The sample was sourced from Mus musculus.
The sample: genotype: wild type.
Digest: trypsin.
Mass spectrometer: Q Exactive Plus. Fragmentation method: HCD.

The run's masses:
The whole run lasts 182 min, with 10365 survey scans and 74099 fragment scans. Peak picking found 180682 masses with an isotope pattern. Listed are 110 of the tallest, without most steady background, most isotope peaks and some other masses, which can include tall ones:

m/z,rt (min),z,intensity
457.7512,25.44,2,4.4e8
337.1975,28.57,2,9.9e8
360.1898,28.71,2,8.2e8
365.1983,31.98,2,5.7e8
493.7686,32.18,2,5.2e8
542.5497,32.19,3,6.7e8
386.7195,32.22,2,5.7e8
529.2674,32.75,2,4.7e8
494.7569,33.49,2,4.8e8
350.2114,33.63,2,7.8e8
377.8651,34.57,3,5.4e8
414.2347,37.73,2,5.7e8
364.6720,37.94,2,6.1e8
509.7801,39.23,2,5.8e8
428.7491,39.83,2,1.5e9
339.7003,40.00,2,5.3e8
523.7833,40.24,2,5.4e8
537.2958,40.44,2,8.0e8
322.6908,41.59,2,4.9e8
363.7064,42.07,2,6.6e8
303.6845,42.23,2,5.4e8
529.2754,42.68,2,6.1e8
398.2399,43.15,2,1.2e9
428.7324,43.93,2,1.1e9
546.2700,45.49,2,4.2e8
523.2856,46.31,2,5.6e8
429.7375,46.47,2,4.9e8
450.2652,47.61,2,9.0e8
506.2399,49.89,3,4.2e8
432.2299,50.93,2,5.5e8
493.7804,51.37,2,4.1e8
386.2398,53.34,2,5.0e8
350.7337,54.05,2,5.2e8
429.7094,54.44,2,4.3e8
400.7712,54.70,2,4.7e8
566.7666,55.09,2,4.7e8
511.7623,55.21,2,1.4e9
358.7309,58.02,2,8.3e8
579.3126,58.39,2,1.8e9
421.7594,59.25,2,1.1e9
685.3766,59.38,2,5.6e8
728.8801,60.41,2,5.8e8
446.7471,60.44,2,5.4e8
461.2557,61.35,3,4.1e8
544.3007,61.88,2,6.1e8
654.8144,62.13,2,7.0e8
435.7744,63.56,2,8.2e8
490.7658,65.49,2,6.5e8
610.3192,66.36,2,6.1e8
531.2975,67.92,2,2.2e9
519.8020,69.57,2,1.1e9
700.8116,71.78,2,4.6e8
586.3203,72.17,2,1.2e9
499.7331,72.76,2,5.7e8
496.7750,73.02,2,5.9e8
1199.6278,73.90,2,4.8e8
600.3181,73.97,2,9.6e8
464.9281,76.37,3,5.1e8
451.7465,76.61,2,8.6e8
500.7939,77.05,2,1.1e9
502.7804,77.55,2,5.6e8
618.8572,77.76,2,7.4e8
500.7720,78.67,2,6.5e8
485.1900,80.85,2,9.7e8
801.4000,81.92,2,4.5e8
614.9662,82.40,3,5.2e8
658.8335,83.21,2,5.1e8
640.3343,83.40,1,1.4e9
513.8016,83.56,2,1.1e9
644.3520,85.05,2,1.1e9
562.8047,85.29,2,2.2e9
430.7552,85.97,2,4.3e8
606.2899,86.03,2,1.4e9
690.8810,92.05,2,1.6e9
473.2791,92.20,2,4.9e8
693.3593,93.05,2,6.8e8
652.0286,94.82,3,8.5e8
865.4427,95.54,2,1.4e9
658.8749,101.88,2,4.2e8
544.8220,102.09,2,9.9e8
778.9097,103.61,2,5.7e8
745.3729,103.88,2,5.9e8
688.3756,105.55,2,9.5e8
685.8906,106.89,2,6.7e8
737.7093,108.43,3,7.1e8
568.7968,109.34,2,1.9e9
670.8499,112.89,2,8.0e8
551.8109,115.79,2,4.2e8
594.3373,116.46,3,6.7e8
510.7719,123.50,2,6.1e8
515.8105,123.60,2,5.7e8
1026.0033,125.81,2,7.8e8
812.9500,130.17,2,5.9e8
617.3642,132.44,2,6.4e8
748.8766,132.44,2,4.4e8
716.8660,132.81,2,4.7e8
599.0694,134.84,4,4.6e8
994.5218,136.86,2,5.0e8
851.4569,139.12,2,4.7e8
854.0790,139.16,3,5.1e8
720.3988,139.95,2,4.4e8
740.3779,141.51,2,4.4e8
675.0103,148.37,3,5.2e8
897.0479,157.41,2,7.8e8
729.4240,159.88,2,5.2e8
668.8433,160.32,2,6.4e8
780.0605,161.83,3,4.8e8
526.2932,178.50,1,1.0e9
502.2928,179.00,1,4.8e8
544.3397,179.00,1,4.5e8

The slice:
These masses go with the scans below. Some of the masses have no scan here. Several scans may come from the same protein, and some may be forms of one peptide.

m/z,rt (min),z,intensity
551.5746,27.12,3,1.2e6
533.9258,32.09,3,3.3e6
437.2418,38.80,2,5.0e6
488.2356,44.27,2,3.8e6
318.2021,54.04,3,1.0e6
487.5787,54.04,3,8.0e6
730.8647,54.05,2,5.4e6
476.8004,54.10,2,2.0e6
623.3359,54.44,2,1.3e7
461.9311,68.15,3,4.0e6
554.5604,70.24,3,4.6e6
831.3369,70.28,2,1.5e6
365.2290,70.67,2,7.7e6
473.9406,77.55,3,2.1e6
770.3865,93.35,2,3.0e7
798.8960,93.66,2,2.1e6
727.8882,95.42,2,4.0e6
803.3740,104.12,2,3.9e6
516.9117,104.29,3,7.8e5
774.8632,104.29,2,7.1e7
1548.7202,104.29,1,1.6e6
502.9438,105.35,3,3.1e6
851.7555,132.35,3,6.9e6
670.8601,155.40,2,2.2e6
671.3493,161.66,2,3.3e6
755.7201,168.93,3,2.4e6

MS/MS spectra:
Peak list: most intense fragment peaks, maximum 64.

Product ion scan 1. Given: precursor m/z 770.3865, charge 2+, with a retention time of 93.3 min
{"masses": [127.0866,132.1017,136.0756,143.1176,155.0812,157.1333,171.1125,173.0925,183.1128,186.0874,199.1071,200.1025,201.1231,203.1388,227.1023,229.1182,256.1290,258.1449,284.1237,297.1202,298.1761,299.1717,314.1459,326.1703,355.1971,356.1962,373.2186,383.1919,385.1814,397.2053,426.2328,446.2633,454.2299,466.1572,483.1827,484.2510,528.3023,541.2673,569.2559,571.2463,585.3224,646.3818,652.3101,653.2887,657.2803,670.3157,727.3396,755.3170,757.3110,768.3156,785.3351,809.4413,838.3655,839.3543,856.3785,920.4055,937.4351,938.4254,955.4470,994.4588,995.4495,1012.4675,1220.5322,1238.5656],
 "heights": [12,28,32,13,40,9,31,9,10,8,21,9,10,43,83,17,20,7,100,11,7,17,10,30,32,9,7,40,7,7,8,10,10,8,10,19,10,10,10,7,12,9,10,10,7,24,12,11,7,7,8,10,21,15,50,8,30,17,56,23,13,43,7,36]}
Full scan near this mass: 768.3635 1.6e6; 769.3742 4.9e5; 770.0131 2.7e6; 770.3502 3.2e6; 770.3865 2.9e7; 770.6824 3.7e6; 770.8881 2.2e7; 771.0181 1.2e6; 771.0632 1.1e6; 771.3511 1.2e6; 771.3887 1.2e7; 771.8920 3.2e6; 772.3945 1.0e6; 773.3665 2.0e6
Rank 1: VAQGQGEGEVGPEVAL (very high)
Source protein: NADH dehydrogenase [ubiquinone] 1 beta subcomplex subunit 7 (Ndufb7, Q9CR61)
Fragment assignments: 127.0866 = int GP-CO, 132.1017 = y1, 143.1176 = a2, 155.0812 = int GP, 171.1125 = b2, 186.0874 = int QG, 199.1071 = int PE-CO, 200.1025 = int AQ, 201.1231 = int EV-CO, 203.1388 = y2, 227.1023 = int PE, 229.1182 = int EV, 284.1237 = int GPE, 299.1717 = b3, 314.1459 = int QGQ, 326.1703 = int PEV, 356.1962 = b4, 383.1919 = int EVGP, 385.1814 = int AQGQ, 397.2053 = int PEVA, 484.2510 = b5, 528.3023 = y5, 541.2673 = b6, 585.3224 = y6, 652.3101 = b7-H2O, 653.2887 = b7-NH3, 670.3157 = b7, 727.3396 = b8, 838.3655 = b9-H2O, 839.3543 = b9-NH3, 856.3785 = b9, 937.4351 = b10-H2O, 938.4254 = b10-NH3, 955.4470 = b10, 994.4588 = b11-H2O, 995.4495 = b11-NH3, 1012.4675 = b11, 1238.5656 = b13

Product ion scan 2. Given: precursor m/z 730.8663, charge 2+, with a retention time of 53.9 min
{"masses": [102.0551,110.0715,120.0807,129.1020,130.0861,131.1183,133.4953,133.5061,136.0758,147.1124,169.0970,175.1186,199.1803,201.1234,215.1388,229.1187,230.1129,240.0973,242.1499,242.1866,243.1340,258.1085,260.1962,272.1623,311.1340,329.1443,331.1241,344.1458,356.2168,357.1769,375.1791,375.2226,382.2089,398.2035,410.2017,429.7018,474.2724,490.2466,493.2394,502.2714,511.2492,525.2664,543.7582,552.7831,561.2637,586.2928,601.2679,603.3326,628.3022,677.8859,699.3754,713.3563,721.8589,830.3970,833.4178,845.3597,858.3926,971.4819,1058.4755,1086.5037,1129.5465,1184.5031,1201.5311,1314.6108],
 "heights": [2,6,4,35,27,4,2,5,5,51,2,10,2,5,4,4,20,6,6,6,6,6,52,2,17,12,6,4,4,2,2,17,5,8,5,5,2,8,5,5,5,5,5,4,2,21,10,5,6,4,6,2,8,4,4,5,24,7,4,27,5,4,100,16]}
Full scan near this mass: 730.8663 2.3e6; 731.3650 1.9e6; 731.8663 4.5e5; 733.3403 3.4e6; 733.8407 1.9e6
Rank 1: LQDRDTEIDDLK (very high)
Source protein: Syntaphilin (Snph, Q80U23)
Fragment assignments: 102.0551 = imm(E), 129.1020 = y1-H2O, 130.0861 = y1-NH3, 147.1124 = y1, 201.1234 = int ID-CO, 215.1388 = int EI-CO, 229.1187 = int ID, 242.1499 = b2, 242.1866 = y2-H2O, 243.1340 = int EI, 260.1962 = y2, 344.1458 = int IDD, 357.1769 = b3, 375.2226 = y3, 429.7018 = b7^2, 490.2466 = y4, 543.7582 = b9^2, 552.7831 = y9^2, 601.2679 = b10^2, 603.3326 = y5, 628.3022 = b5, 721.8589 = parent-H2O^2, 830.3970 = a7, 833.4178 = y7, 858.3926 = b7, 971.4819 = b8, 1086.5037 = b9, 1184.5031 = b10-NH3, 1201.5311 = b10, 1314.6108 = b11

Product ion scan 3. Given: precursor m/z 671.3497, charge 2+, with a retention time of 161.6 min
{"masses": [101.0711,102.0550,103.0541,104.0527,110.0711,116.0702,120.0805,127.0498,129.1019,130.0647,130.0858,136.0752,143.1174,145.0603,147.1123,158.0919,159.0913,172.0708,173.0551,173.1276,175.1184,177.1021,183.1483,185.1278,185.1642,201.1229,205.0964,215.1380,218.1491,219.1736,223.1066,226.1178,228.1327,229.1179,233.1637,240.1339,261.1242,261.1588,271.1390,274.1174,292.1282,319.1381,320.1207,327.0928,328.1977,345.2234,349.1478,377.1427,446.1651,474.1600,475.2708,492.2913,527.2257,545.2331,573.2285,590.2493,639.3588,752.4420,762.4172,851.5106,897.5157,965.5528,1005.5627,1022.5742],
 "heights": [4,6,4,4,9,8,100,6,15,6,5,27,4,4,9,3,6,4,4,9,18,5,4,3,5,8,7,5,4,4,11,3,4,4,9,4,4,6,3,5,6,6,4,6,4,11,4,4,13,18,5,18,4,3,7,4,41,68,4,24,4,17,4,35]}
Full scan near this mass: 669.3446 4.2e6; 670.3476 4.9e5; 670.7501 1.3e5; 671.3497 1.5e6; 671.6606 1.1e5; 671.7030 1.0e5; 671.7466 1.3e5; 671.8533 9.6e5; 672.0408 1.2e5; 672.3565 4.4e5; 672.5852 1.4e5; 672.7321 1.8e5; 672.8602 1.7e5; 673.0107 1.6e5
Rank 1: N[+0.9840]GFGNVLFFGLR (high)
Source protein: Mitochondrial nicotinamide adenine dinucleotide transporter SLC25A51 (Slc25a51, Q5HZI9)
Fragment assignments: 120.0805 = imm(F), 145.0603 = a2, 158.0919 = y1-NH3, 172.0708 = int GN, 173.0551 = b2, 175.1184 = y1, 177.1021 = int GF-CO, 205.0964 = int GF, 233.1637 = int LF-CO, 261.1588 = int LF, 271.1390 = int GNV, 292.1282 = a3, 319.1381 = int FGN, 320.1207 = b3, 328.1977 = y3-NH3, 345.2234 = y3, 349.1478 = a4, 377.1427 = b4, 474.1600 = b5-NH3, 492.2913 = y4, 573.2285 = b6-NH3, 590.2493 = b6, 639.3588 = y5, 752.4420 = y6, 851.5106 = y7, 965.5528 = y8, 1022.5742 = y9

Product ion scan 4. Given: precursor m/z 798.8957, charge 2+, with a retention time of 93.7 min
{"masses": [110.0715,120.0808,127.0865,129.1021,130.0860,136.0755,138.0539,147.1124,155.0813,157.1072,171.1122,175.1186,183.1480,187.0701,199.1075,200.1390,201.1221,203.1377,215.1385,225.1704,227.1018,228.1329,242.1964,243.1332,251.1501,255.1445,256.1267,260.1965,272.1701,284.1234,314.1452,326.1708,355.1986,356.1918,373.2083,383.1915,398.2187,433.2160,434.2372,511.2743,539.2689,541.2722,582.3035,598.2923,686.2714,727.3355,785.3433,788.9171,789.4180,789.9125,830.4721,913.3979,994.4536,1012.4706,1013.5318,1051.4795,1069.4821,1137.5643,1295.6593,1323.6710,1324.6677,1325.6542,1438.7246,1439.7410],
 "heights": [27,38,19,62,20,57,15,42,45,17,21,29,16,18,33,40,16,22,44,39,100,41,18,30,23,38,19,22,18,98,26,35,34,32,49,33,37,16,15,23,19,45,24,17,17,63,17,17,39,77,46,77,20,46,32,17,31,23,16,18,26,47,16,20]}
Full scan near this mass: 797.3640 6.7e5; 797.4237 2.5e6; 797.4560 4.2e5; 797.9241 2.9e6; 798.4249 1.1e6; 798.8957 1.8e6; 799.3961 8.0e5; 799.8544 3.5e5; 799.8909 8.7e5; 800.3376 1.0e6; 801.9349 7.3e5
Relative to scan 1, the neutral mass is about 57.02 Da heavier. Recurring here: that scan's y2. Moved by the same mass: that scan's b2 to 228.1329, b3 to 356.1918, b5 to 541.2722, b6 to 598.2923, b7 to 727.3355.
Rank 1: [+57.0215]-VAQGQGEGEVGPEVAL (moderate)
Source protein: NADH dehydrogenase [ubiquinone] 1 beta subcomplex subunit 7 (Ndufb7, Q9CR61), if the peptide is right
Fragment assignments: 129.1021 = a1, 200.1390 = a2, 203.1377 = y2, 228.1329 = b2, 284.1234 = int GPE, 314.1452 = int QGQ, 326.1708 = int PEV, 356.1918 = b3, 383.1915 = int EVGP, 541.2722 = b5, 598.2923 = b6, 727.3355 = b7, 913.3979 = b9, 994.4536 = b10-H2O, 1012.4706 = b10, 1051.4795 = b11-H2O, 1069.4821 = b11

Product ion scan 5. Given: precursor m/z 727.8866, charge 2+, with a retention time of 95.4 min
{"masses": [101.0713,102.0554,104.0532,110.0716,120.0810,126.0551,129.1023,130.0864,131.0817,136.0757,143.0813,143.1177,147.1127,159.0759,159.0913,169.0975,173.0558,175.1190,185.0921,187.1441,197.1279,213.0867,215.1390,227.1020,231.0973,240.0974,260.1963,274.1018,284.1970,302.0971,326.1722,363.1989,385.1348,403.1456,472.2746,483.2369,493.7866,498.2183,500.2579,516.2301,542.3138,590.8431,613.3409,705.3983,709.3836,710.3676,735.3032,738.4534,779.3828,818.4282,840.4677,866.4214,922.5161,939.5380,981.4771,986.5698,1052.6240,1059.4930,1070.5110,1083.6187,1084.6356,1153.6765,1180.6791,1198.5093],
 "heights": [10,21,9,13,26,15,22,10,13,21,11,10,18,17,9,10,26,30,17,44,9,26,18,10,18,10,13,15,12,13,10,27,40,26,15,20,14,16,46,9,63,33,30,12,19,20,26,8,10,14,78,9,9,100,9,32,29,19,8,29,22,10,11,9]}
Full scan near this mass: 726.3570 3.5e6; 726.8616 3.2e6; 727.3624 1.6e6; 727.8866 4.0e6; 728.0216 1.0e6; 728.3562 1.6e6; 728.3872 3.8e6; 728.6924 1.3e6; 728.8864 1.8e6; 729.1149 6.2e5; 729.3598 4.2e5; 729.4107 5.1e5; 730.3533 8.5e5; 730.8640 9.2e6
Rank 1: GN[+0.9840]ETIVNLIHSTR (very high)
Source protein: Carboxypeptidase E (Cpe, Q00493)
Fragment assignments: 102.0554 = imm(E), 110.0716 = imm(H), 173.0558 = b2, 175.1190 = y1, 187.1441 = int TI-CO, 197.1279 = int TI-H2O, 213.0867 = int ET-H2O, 215.1390 = int TI, 231.0973 = int ET, 274.1018 = a3, 302.0971 = b3, 363.1989 = y3, 385.1348 = b4-H2O, 403.1456 = b4, 498.2183 = b5-H2O, 500.2579 = y4, 516.2301 = b5, 613.3409 = y5, 840.4677 = y7, 922.5161 = y8-NH3, 939.5380 = y8, 1052.6240 = y9, 1153.6765 = y10

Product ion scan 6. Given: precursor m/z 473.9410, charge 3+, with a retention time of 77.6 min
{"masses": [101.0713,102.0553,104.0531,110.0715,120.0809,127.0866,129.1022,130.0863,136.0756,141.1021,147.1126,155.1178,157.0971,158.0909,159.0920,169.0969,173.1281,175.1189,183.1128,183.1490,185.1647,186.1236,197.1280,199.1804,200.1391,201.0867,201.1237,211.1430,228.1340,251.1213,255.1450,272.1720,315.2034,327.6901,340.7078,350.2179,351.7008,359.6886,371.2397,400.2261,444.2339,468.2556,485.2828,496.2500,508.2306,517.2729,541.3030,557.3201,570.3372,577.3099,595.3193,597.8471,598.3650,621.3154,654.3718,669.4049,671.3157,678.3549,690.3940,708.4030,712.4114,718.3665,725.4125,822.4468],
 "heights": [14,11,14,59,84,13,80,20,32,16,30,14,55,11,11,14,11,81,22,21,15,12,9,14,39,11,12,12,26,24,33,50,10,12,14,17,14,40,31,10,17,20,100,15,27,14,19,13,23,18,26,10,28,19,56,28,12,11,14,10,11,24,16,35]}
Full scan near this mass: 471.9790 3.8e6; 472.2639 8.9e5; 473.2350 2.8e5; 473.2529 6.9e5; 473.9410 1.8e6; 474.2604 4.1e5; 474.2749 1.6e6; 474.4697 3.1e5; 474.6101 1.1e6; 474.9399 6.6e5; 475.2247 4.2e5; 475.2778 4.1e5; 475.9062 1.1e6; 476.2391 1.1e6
Rank 1: LVHTGSLNINVPR (very high)
Source protein: 3',5'-cyclic-AMP phosphodiesterase 4A (Pde4a, O89084)
Fragment assignments: 110.0715 = imm(H), 158.0909 = y1-NH3, 175.1189 = y1, 185.1647 = a2, 186.1236 = y3^2, 255.1450 = y2-NH3, 272.1720 = y2, 350.2179 = b3, 371.2397 = y3, 485.2828 = y4, 577.3099 = b6-H2O, 595.3193 = b6, 598.3650 = y5, 690.3940 = b7-H2O, 708.4030 = b7, 712.4114 = y6, 822.4468 = b8

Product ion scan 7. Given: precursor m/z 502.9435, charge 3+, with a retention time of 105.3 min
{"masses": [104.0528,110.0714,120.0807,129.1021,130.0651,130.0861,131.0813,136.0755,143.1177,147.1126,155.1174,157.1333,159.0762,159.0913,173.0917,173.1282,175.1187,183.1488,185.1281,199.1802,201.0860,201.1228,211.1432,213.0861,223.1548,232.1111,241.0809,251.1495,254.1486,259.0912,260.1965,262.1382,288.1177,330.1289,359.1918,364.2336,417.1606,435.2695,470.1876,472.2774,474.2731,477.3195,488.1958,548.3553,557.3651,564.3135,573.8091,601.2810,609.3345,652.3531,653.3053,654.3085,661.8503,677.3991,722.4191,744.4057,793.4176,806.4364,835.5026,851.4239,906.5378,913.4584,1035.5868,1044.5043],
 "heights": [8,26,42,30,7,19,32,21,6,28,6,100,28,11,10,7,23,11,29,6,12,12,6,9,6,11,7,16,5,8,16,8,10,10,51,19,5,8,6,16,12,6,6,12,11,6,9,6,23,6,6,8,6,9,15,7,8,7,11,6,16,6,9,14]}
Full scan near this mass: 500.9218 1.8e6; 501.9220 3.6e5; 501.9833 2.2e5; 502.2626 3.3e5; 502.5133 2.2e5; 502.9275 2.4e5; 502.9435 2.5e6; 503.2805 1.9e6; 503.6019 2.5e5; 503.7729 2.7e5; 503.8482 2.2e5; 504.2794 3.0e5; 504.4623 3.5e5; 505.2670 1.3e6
Rank 1: ALSAEEALIHLPDK (very high)
Source protein: Glycogen debranching enzyme (Agl, F8VPN4)
Fragment assignments: 110.0714 = imm(H), 129.1021 = y1-H2O, 130.0861 = y1-NH3, 131.0813 = int SA-CO, 147.1126 = y1, 157.1333 = a2, 159.0762 = int SA, 173.0917 = int AE-CO, 173.1282 = int LS-CO, 183.1488 = int LP-CO, 185.1281 = b2, 201.0860 = int AE, 201.1228 = int LS, 211.1432 = int LP, 213.0861 = int PD, 223.1548 = int IH-CO, 241.0809 = int EE-H2O, 251.1495 = int IH, 254.1486 = b3-H2O, 259.0912 = int EE, 262.1382 = y2, 288.1177 = int SAE, 330.1289 = int AEE, 359.1918 = y3, 364.2336 = int LIH, 417.1606 = int SAEE, 435.2695 = int ALIH, 472.2774 = y4, 477.3195 = int LIHL, 573.8091 = y10-H2O^2, 601.2810 = b6, 609.3345 = y5, 654.3085 = b7-H2O, 661.8503 = y12^2, 722.4191 = y6, 835.5026 = y7, 906.5378 = y8, 1035.5868 = y9

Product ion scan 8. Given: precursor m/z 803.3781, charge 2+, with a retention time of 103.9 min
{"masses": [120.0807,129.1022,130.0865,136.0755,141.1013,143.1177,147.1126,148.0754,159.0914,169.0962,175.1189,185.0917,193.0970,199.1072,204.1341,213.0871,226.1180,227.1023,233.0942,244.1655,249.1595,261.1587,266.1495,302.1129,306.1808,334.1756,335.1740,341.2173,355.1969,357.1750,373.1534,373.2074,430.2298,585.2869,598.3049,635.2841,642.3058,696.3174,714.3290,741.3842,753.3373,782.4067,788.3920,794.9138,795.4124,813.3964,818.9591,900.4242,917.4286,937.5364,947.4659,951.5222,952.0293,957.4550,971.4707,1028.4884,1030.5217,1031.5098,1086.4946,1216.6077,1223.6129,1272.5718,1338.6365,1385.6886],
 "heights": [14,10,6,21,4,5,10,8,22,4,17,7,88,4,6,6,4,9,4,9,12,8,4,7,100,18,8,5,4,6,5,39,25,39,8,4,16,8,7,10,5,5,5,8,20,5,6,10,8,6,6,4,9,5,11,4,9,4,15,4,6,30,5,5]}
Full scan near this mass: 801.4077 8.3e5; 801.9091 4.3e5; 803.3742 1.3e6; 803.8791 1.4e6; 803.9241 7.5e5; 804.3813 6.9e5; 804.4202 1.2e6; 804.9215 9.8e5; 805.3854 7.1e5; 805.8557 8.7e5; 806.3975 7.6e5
Rank 1: [+57.0215]-YLWDASVEPDPEK (moderate)
Source protein: NADH dehydrogenase [ubiquinone] 1 beta subcomplex subunit 7 (Ndufb7, Q9CR61), if the peptide is right
Fragment assignments: 129.1022 = y1-H2O, 130.0865 = y1-NH3, 136.0755 = imm(Y), 147.1126 = y1, 159.0914 = imm(W), 185.0917 = int PD-CO, 193.0970 = a1, 199.1072 = int EP-CO, 213.0871 = int PD, 227.1023 = int EP, 302.1129 = int WD, 306.1808 = a2, 334.1756 = b2, 355.1969 = y3-H2O, 373.2074 = y3, 585.2869 = y5, 635.2841 = b4, 696.3174 = y6-H2O, 714.3290 = y6, 813.3964 = y7, 900.4242 = y8, 971.4707 = y9, 1086.4946 = y10, 1272.5718 = y11

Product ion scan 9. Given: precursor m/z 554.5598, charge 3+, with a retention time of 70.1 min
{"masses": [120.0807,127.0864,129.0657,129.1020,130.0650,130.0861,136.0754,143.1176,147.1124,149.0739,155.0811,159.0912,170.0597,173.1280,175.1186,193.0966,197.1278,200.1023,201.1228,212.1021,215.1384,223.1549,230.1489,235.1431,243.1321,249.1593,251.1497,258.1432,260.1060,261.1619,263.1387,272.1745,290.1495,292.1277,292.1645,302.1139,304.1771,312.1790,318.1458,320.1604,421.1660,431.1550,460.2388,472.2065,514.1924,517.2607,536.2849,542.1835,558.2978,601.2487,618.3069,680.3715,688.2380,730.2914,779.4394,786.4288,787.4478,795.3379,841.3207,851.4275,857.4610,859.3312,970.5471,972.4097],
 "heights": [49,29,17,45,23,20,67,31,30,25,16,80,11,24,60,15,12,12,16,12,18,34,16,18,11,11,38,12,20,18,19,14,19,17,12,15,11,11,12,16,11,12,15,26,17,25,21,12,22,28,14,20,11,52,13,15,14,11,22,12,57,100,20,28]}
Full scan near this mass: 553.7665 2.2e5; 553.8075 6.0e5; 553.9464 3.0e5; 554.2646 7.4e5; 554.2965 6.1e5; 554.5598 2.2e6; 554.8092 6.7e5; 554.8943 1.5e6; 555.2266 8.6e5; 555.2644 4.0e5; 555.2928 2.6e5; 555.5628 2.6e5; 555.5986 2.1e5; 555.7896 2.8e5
Rank 1: MQEDWIEEEC[+57.0215]HR (very high)
Source protein: Syntaphilin (Snph, Q80U23)
Fragment assignments: 159.0912 = imm(W), 175.1186 = y1, 260.1060 = b2, 292.1277 = y4-H2O^2, 312.1790 = y2, 421.1660 = y6-H2O^2, 431.1550 = int EDW, 472.2065 = y3, 601.2487 = y4, 730.2914 = y5, 841.3207 = y6-H2O, 859.3312 = y6, 972.4097 = y7

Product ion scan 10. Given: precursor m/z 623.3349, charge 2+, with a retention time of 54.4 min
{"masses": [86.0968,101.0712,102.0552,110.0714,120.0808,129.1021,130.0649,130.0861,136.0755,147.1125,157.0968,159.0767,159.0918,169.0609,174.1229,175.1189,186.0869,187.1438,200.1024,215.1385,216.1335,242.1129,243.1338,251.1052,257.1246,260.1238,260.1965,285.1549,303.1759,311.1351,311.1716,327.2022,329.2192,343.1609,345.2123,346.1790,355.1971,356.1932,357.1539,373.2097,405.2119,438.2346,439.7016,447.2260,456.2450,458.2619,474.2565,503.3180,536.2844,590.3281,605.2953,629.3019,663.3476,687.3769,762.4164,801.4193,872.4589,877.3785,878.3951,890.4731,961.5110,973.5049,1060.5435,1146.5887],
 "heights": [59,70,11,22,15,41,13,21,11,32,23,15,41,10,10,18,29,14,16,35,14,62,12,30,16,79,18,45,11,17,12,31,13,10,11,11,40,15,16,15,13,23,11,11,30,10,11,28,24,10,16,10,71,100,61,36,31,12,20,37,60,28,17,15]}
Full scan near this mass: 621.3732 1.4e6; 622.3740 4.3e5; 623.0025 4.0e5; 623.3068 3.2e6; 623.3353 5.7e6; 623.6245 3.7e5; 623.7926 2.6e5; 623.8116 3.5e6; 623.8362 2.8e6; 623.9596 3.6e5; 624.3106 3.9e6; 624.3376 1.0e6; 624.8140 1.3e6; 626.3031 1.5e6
Rank 1: VGQAQVC[+57.0215]GSVLK (very high)
Source protein: Syntaphilin (Snph, Q80U23)
Fragment assignments: 86.0968 = imm(L/I), 101.0712 = imm(Q), 129.1021 = a2, 130.0861 = y1-NH3, 147.1125 = y1, 157.0968 = b2, 257.1246 = int GQA, 260.1965 = y2, 285.1549 = b3, 356.1932 = b4, 503.3180 = y5, 536.2844 = y10-H2O^2, 663.3476 = y6, 762.4164 = y7, 872.4589 = y8-H2O, 890.4731 = y8, 961.5110 = y9, 1146.5887 = y11

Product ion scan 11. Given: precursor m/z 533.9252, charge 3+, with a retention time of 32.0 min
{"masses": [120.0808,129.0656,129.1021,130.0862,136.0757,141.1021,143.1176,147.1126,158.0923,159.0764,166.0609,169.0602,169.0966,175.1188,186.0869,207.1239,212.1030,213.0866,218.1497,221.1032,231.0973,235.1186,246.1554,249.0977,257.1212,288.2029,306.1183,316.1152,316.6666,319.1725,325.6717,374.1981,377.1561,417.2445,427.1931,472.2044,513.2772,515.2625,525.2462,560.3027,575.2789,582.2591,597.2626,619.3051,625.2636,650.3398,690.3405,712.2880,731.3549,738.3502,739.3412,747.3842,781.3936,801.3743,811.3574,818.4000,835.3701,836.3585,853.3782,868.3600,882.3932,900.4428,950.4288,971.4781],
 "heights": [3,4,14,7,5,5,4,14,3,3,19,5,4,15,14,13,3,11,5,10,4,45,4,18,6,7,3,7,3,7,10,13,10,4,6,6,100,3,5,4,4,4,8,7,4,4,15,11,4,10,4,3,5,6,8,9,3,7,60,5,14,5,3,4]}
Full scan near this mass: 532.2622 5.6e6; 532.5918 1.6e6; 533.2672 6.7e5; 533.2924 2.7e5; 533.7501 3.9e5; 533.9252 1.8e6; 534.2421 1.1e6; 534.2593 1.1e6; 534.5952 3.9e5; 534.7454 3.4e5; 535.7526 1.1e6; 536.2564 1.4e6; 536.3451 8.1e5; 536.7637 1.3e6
Rank 1: DRHSELDPHPSGPR (high)
Source protein: Syntaphilin (Snph, Q80U23)
Fragment assignments: 158.0923 = y1-NH3, 175.1188 = y1, 316.6666 = y6-H2O^2, 325.6717 = y6^2, 374.1981 = y7^2, 427.1931 = b7^2, 513.2772 = y5, 625.2636 = b5, 650.3398 = y6, 738.3502 = b6, 747.3842 = y7, 835.3701 = b7-H2O, 836.3585 = b7-NH3, 853.3782 = b7, 950.4288 = b8

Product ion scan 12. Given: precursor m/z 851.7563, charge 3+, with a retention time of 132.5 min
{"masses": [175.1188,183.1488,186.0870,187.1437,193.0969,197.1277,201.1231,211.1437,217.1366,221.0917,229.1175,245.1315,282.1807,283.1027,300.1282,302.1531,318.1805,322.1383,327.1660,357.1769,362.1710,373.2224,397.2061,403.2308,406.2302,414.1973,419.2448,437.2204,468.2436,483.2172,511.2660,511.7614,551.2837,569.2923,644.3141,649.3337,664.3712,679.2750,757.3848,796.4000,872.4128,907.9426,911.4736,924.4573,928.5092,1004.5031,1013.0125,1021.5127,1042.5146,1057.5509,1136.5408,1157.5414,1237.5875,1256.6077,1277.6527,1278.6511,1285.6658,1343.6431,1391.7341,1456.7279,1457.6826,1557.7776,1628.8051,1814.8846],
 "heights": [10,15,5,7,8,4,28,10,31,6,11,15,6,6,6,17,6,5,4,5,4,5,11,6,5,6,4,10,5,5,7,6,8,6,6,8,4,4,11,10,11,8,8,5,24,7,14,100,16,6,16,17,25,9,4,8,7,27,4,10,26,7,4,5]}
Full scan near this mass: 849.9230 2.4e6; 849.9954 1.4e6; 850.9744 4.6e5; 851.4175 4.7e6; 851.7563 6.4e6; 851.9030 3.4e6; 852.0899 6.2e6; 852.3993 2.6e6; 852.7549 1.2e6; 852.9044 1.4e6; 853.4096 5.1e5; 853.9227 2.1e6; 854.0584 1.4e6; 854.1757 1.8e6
Rank 1: DLQGNPIAN[+0.9840]ATISVDGIDHDVTSAK via the M+1 peak (high)
Source protein: Carboxypeptidase E (Cpe, Q00493)
Fragment assignments: 201.1231 = a2, 229.1175 = b2, 282.1807 = int PIA, 300.1282 = int QGN, 302.1531 = y6-NH3^2, 357.1769 = b3, 397.2061 = int PIAN[+0.9840], 406.2302 = y4, 414.1973 = b4, 468.2436 = int PIAN[+0.9840]A, 569.2923 = int PIAN[+0.9840]AT, 757.3848 = y7, 872.4128 = y8, 907.9426 = y18^2, 1004.5031 = y20-NH3^2, 1013.0125 = y20^2, 1042.5146 = y10, 1157.5414 = y11, 1256.6077 = y12, 1343.6431 = y13, 1456.7279 = y14, 1557.7776 = y15, 1628.8051 = y16, 1814.8846 = y18

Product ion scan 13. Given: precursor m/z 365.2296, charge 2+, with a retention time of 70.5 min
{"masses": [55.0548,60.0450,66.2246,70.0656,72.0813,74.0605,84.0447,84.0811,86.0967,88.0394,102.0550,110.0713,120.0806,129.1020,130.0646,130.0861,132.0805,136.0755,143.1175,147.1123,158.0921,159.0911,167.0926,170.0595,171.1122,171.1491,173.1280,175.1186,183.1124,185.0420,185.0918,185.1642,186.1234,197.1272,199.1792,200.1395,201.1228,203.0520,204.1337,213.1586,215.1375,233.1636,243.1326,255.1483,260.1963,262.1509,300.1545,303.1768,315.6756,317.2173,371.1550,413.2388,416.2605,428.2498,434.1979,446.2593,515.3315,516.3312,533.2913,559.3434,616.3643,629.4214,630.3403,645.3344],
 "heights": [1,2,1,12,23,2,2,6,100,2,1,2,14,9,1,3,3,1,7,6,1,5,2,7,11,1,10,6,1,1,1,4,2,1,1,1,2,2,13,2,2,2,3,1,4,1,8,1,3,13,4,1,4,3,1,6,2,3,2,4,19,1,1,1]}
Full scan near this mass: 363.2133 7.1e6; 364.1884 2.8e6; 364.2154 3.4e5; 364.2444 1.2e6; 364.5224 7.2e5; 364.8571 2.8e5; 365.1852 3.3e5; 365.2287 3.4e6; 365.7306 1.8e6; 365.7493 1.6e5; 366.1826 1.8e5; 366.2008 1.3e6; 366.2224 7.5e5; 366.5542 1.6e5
Rank 1: LGLELGK (high)
Source protein: Ribose-phosphate pyrophosphokinase 1 (Prps1, Q9D7G0) (or a close relative)
Fragment assignments: 84.0447 = imm(E-H2O), 84.0811 = imm(K-NH3), 86.0967 = imm(L/I), 102.0550 = imm(E), 129.1020 = y1-H2O, 130.0861 = y1-NH3, 143.1175 = a2, 147.1123 = y1, 171.1122 = b2, 186.1234 = y2-H2O, 204.1337 = y2, 215.1375 = int LE-CO, 243.1326 = int LE, 300.1545 = int GLE, 317.2173 = y3, 413.2388 = b4, 428.2498 = y4-H2O, 446.2593 = y4, 559.3434 = y5, 616.3643 = y6

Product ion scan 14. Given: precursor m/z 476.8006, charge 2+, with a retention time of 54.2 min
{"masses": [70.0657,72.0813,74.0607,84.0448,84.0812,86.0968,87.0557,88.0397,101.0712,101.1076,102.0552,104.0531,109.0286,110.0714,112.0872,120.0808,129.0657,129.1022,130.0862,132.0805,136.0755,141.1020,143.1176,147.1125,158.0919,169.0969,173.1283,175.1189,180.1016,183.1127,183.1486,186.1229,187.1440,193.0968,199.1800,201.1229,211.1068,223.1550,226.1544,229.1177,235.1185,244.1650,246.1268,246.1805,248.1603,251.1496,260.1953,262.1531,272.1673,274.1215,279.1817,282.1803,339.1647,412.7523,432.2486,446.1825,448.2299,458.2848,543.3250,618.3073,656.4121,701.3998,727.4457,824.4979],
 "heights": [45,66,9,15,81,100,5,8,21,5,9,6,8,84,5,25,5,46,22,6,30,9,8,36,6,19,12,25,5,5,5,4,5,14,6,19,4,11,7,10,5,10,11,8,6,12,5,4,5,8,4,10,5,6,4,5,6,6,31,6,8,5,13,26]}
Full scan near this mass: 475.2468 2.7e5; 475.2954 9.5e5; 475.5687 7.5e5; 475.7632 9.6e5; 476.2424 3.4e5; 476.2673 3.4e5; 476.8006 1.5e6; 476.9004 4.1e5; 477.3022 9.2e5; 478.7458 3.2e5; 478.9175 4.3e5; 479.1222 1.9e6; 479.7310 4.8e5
Rank 1: KPALPALSR (very high)
Source protein: Mitochondrial fission regulator 1-like (Mtfr1l, Q9CWE0)
Fragment assignments: 70.0657 = imm(P), 84.0812 = imm(K-NH3), 86.0968 = imm(L/I), 101.1076 = a1, 112.0872 = imm(R-NH3), 158.0919 = y1-NH3, 175.1189 = y1, 226.1544 = b2, 262.1531 = y2, 272.1673 = y5^2, 279.1817 = b3-H2O, 282.1803 = int PAL, 412.7523 = y8^2, 543.3250 = y5, 656.4121 = y6, 727.4457 = y7, 824.4979 = y8

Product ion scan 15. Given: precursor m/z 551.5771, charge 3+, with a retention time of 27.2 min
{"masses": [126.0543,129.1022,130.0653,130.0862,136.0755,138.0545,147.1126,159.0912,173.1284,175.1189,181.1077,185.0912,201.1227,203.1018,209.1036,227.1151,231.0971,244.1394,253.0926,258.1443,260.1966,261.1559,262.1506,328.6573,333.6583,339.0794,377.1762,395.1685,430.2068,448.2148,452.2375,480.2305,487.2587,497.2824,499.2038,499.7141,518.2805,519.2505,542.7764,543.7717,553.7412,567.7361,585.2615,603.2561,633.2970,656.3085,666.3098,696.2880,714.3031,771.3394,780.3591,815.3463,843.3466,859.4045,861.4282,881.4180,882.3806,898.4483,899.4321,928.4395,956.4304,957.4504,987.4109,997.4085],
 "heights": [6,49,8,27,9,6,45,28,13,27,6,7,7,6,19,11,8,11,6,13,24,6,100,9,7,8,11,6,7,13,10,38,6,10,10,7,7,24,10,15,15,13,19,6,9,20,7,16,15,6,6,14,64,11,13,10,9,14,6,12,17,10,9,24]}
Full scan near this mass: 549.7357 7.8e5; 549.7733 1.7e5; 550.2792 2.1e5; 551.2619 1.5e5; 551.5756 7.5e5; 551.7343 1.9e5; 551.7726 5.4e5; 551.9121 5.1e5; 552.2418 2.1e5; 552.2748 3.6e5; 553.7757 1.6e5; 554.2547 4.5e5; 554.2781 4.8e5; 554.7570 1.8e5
Rank 1: RDAHWSEDHAADSR (very high)
Source protein: ADP-ribose pyrophosphatase, mitochondrial (Nudt9, Q8BVU5)
Fragment assignments: 159.0912 = imm(W), 175.1189 = y1, 181.1077 = int AH-CO, 209.1036 = int AH, 244.1394 = a2, 253.0926 = int DH, 262.1506 = y2, 328.6573 = y6^2, 333.6583 = b5^2, 377.1762 = y3, 395.1685 = int DHAA, 430.2068 = y4-H2O, 448.2148 = y4, 452.2375 = a4, 480.2305 = b4, 499.2038 = b8^2, 519.2505 = y5, 567.7361 = b9^2, 603.2561 = b10^2, 656.3085 = y6, 666.3098 = b5, 696.2880 = b12^2, 771.3394 = y7, 882.3806 = b7, 987.4109 = y9, 997.4085 = b8

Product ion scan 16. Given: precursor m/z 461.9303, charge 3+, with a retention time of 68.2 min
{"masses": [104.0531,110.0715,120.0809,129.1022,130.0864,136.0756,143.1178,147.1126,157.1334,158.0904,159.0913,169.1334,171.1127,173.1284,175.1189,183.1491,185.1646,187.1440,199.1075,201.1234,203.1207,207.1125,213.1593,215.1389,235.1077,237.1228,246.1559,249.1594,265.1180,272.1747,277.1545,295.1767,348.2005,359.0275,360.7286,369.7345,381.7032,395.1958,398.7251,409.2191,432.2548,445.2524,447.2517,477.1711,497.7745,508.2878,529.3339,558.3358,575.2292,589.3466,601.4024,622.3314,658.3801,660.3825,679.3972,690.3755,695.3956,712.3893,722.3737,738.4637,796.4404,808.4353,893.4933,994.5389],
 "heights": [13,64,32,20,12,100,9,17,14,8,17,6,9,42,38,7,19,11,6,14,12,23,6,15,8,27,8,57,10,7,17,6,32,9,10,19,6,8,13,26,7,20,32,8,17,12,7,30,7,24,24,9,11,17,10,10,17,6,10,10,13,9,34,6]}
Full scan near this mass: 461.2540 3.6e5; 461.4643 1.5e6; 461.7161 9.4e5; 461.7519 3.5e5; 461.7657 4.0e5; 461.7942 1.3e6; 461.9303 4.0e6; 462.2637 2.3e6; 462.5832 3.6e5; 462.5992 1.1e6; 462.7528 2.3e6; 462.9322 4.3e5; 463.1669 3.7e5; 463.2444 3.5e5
Rank 1: LYITPTHIQAAR (very high)
Source protein: Carnitine O-palmitoyltransferase 1, liver isoform (Cpt1a, P97742)
Fragment assignments: 110.0715 = imm(H), 136.0756 = imm(Y), 158.0904 = y1-NH3, 171.1127 = int TP-CO, 175.1189 = y1, 187.1440 = int IT-CO, 199.1075 = int TP, 215.1389 = int IT, 246.1559 = y2, 249.1594 = a2, 277.1545 = b2, 348.2005 = y6^2, 398.7251 = y7^2, 445.2524 = y4, 447.2517 = y8^2, 497.7745 = y9^2, 558.3358 = y5, 695.3956 = y6, 796.4404 = y7, 808.4353 = b7-H2O, 893.4933 = y8, 994.5389 = y9

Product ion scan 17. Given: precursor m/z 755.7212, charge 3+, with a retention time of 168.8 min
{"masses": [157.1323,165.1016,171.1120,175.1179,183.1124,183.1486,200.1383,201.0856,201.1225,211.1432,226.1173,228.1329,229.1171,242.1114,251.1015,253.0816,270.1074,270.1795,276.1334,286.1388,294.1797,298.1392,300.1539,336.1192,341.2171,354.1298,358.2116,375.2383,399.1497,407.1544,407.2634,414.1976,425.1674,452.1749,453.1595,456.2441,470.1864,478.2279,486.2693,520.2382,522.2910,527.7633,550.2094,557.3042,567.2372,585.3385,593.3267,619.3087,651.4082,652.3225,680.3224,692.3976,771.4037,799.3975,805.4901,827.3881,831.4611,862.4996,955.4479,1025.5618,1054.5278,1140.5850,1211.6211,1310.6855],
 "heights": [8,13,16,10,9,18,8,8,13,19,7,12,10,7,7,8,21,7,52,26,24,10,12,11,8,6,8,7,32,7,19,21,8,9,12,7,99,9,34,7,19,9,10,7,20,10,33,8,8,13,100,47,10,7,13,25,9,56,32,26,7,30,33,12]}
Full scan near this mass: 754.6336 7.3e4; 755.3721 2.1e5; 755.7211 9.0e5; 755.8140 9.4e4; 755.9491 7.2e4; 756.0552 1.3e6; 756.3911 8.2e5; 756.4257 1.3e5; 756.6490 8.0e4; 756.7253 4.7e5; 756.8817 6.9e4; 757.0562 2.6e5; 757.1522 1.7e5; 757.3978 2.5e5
Rank 1: [+57.0215]-DPEAPIFQVADYGIVADLFK (moderate); D[+57.0215]PEAPIFQVADYGIVADLFK (very low)
Localization is not certain.
Source protein: Electron transfer flavoprotein subunit alpha, mitochondrial (Etfa, Q99LC5), if the peptide is right
Fragment assignments for the first candidate: 171.1120 = int VA, 183.1486 = int PI-CO, 200.1383 = int QV-CO, 201.0856 = int EA, 201.1225 = int DL-CO, 211.1432 = int PI, 228.1329 = int QV, 229.1171 = int DL, 242.1114 = a2, 270.1074 = b2, 270.1795 = int GIV, 276.1334 = int FQ, 286.1388 = int VAD, 294.1797 = y2, 298.1392 = int PEA, 300.1539 = int ADL, 336.1192 = int DYG, 341.2171 = int GIVA, 358.2116 = int PIF, 399.1497 = b3, 407.1544 = int ADYG, 407.2634 = y3, 414.1976 = int QVAD, 452.1749 = b4-H2O, 470.1864 = b4, 486.2693 = int PIFQ, 522.2910 = y4, 567.2372 = b5, 585.3385 = int PIFQV, 593.3267 = y5, 652.3225 = a6, 680.3224 = b6, 692.3976 = y6, 799.3975 = a7, 827.3881 = b7, 862.4996 = y8, 955.4479 = b8, 1025.5618 = y9, 1140.5850 = y10, 1211.6211 = y11, 1310.6855 = y12

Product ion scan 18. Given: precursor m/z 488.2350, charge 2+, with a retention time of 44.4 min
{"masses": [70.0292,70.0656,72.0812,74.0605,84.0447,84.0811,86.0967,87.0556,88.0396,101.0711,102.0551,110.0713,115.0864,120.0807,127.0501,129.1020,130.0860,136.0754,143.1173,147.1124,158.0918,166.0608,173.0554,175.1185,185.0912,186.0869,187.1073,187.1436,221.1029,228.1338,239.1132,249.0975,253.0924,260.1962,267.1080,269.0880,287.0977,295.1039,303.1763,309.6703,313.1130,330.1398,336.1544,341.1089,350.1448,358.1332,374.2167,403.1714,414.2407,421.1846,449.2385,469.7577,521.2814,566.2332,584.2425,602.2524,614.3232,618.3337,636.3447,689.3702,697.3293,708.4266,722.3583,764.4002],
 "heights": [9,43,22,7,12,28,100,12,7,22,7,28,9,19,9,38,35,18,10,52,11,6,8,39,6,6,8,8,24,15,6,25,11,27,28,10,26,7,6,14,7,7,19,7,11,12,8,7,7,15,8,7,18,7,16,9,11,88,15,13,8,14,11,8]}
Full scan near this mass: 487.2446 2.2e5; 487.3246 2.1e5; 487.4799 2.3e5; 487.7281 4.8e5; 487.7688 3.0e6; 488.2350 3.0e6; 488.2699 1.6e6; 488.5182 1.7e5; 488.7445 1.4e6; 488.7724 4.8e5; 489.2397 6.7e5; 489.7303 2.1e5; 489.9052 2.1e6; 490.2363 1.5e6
Rank 1: N[+0.9840]GNAPFAQR (very high)
Source protein: Cytochrome c oxidase assembly factor 3 homolog, mitochondrial (Coa3, Q9D2R6)
Fragment assignments: 70.0656 = imm(P), 84.0447 = imm(Q-NH3), 87.0556 = imm(N), 88.0396 = a1, 101.0711 = imm(Q), 120.0807 = imm(F), 158.0918 = y1-NH3, 173.0554 = b2, 175.1185 = y1, 269.0880 = b3-H2O, 287.0977 = b3, 303.1763 = y2, 309.6703 = y5^2, 330.1398 = a4, 341.1089 = b4-NH3, 358.1332 = b4, 374.2167 = y3, 521.2814 = y4, 584.2425 = b6-H2O, 602.2524 = b6, 618.3337 = y5, 689.3702 = y6

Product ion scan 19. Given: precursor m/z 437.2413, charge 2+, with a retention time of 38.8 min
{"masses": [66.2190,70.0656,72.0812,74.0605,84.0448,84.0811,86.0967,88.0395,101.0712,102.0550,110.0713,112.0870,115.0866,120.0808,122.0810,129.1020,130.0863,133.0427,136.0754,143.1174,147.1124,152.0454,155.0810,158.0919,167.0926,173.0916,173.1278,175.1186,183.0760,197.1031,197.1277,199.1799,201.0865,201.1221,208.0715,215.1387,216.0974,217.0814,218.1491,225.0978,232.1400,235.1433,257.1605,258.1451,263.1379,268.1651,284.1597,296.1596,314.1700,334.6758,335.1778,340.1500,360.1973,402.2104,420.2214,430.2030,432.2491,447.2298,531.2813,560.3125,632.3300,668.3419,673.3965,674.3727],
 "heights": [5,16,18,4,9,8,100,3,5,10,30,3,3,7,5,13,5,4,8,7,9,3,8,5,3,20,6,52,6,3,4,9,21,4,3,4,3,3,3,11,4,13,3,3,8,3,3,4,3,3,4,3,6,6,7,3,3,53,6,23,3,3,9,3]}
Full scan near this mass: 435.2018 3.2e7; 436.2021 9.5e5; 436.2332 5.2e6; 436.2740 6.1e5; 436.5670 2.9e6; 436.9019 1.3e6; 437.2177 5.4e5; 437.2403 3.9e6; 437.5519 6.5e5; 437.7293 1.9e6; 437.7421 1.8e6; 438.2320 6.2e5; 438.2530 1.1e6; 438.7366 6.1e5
Rank 1: EALISQGR (high)
Source protein: Coiled-coil domain-containing protein 127 (Ccdc127, Q3TC33)
Fragment assignments: 84.0448 = imm(E-H2O), 86.0967 = imm(L/I), 101.0712 = imm(Q), 102.0550 = a1, 112.0870 = imm(R-NH3), 158.0919 = y1-NH3, 173.0916 = a2, 173.1278 = int IS-CO, 175.1186 = y1, 183.0760 = b2-H2O, 201.0865 = b2, 201.1221 = int IS, 216.0974 = int SQ, 232.1400 = y2, 296.1596 = b3-H2O, 314.1700 = b3, 360.1973 = y3, 430.2030 = y4-NH3, 447.2298 = y4, 560.3125 = y5, 673.3965 = y6

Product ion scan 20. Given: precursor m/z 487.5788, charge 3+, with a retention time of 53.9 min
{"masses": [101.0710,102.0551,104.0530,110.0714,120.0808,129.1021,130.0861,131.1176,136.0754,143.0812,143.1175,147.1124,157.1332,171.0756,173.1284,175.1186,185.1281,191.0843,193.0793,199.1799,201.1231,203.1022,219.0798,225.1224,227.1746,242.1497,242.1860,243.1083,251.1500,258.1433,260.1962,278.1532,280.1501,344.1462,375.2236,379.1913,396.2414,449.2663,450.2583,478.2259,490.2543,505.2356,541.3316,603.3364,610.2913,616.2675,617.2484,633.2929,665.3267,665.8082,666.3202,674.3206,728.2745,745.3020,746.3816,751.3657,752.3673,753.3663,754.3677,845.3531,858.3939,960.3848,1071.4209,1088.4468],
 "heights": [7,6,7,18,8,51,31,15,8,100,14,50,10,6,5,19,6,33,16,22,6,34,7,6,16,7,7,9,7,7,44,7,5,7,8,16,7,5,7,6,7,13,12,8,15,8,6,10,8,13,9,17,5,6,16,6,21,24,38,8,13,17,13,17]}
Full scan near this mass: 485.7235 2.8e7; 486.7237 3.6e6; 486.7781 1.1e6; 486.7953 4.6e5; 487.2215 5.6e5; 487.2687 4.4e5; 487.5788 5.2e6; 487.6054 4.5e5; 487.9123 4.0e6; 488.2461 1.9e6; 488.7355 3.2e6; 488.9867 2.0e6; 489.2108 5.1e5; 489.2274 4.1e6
Same neutral mass as scan 2, in a different charge state and at about the same time. Shared peaks include scan 2's b2, b7, y1, y2, y3, y4 and y5.
Rank 1: LQDRDTEIDDLK (very high)
Source protein: Syntaphilin (Snph, Q80U23)
Fragment assignments: 101.0710 = imm(Q), 102.0551 = imm(E), 129.1021 = y1-H2O, 130.0861 = y1-NH3, 147.1124 = y1, 225.1224 = b2-NH3, 242.1497 = b2, 242.1860 = y2-H2O, 260.1962 = y2, 344.1462 = int IDD, 375.2236 = y3, 490.2543 = y4, 603.3364 = y5, 610.2913 = y10^2, 665.8082 = y11-NH3^2, 674.3206 = y11^2, 858.3939 = b7

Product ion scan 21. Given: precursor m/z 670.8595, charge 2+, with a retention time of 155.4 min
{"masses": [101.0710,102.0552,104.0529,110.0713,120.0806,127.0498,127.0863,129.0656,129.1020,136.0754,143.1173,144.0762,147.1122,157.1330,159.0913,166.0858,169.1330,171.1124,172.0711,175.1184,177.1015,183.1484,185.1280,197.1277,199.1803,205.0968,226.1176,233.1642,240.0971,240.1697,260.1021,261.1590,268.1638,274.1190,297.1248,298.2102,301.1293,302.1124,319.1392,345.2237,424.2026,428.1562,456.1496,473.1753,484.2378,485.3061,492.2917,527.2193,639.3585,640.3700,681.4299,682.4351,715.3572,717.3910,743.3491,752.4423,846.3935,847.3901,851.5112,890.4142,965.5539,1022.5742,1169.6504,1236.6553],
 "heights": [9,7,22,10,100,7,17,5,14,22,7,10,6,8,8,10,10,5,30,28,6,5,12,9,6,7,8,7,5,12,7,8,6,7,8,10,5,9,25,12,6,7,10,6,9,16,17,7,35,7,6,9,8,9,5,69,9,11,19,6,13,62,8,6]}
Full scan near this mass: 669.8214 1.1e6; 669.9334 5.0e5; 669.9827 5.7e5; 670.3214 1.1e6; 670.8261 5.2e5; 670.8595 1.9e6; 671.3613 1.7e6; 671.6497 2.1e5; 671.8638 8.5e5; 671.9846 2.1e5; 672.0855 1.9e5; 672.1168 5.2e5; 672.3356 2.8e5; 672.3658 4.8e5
Compared with scan 3, the neutral mass is about 0.98 Da lighter. Recurring here: scan 3's y1, y3, y4, y5, y6, y7, y8 and y9. Shifted by that mass: scan 3's b2 to 172.0711, b3 to 319.1392.
Rank 1: NGFGNVLFFGLR (very high)
Source protein: Mitochondrial nicotinamide adenine dinucleotide transporter SLC25A51 (Slc25a51, Q5HZI9)
Fragment assignments: 120.0806 = imm(F), 143.1173 = int GL-CO, 144.0762 = a2, 171.1124 = int GL, 172.0711 = b2, 175.1184 = y1, 177.1015 = int GF-CO, 205.0968 = int GF, 233.1642 = int LF-CO, 261.1590 = int LF, 301.1293 = b3-H2O, 302.1124 = b3-NH3, 319.1392 = b3, 345.2237 = y3, 473.1753 = b5-NH3, 492.2917 = y4, 639.3585 = y5, 752.4423 = y6, 851.5112 = y7, 965.5539 = y8, 1022.5742 = y9, 1169.6504 = y10

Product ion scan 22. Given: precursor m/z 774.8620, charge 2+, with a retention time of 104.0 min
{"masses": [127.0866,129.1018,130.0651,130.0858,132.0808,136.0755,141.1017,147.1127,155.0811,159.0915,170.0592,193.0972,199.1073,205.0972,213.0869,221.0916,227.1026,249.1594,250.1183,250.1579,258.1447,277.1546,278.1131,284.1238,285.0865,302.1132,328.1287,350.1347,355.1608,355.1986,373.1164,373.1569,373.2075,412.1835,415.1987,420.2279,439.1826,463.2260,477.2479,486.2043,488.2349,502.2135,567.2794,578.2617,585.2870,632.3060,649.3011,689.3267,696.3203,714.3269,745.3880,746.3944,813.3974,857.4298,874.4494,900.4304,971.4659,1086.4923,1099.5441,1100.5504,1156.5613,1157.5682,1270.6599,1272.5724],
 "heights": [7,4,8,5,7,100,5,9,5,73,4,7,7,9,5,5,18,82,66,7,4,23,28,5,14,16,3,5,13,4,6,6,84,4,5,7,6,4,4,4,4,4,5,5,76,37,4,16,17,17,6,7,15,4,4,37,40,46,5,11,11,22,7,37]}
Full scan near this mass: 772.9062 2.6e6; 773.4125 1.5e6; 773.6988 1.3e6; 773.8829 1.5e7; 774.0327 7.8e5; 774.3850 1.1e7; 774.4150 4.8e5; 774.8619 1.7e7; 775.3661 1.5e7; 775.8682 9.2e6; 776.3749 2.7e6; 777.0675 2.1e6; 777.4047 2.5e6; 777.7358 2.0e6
Rank 1: YLWDASVEPDPEK (very high)
Source protein: NADH dehydrogenase [ubiquinone] 1 beta subcomplex subunit 7 (Ndufb7, Q9CR61)
Fragment assignments: 129.1018 = y1-H2O, 130.0858 = y1-NH3, 136.0755 = imm(Y), 147.1127 = y1, 159.0915 = imm(W), 199.1073 = int EP-CO, 213.0869 = int PD, 227.1026 = int EP, 249.1594 = a2, 258.1447 = y2-H2O, 277.1546 = b2, 302.1132 = int WD, 355.1986 = y3-H2O, 373.2075 = y3, 415.1987 = int LWD, 439.1826 = int EPDP, 488.2349 = y4, 567.2794 = y5-H2O, 578.2617 = b4, 585.2870 = y5, 649.3011 = b5, 696.3203 = y6-H2O, 714.3269 = y6, 813.3974 = y7, 900.4304 = y8, 971.4659 = y9, 1086.4923 = y10, 1272.5724 = y11

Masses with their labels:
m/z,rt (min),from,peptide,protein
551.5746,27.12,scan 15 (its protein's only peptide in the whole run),RDAHWSEDHAADSR,Nudt9 (rests on one peptide)
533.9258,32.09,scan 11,DRHSELDPHPSGPR,Snph
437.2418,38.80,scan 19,EALISQGR,Ccdc127
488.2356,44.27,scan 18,N[+0.9840]GNAPFAQR,Coa3
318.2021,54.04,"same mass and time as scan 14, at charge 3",KPALPALSR,Mtfr1l
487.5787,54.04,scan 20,LQDRDTEIDDLK,Snph
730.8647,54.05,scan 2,LQDRDTEIDDLK,Snph
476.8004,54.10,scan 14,KPALPALSR,Mtfr1l
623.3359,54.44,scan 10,VGQAQVC[+57.0215]GSVLK,Snph
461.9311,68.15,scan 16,LYITPTHIQAAR,Cpt1a
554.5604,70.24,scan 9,MQEDWIEEEC[+57.0215]HR,Snph
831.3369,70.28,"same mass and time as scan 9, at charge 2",MQEDWIEEEC[+57.0215]HR,Snph
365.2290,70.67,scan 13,LGLELGK,Prps1 (or a close relative)
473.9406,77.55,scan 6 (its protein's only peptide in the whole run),LVHTGSLNINVPR,Pde4a (rests on one peptide)
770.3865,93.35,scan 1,VAQGQGEGEVGPEVAL,Ndufb7
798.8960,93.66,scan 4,[+57.0215]-VAQGQGEGEVGPEVAL (uncertain),"Ndufb7, if the peptide is right"
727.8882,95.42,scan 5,GN[+0.9840]ETIVNLIHSTR,Cpe
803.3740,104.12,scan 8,[+57.0215]-YLWDASVEPDPEK (uncertain),"Ndufb7, if the peptide is right"
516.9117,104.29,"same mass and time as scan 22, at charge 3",YLWDASVEPDPEK,Ndufb7
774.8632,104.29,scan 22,YLWDASVEPDPEK,Ndufb7
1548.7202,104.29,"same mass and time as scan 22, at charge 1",YLWDASVEPDPEK,Ndufb7
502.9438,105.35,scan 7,ALSAEEALIHLPDK,Agl
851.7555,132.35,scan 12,DLQGNPIAN[+0.9840]ATISVDGIDHDVTSAK via the M+1 peak,Cpe
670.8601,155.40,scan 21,NGFGNVLFFGLR,Slc25a51
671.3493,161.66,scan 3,N[+0.9840]GFGNVLFFGLR,Slc25a51
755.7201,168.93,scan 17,[+57.0215]-DPEAPIFQVADYGIVADLFK (uncertain),"Etfa, if the peptide is right"

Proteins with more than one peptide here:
- Scans 1 and 22: 2 peptides of NADH dehydrogenase [ubiquinone] 1 beta subcomplex subunit 7 (Ndufb7, Q9CR61). These scans cover residues 9-21 and 122-137 of its 137 residues. Scans 4 and 8 may belong here too.
- Scans 2, 9, 10, 11 and 20: 4 peptides of Syntaphilin (Snph, Q80U23). These scans cover residues 100-111, 117-128 and 332-357 of its 495 residues.
- Scans 5 and 12: 2 peptides of Carboxypeptidase E (Cpe, Q00493). These scans cover residues 138-150 and 382-406 of its 476 residues.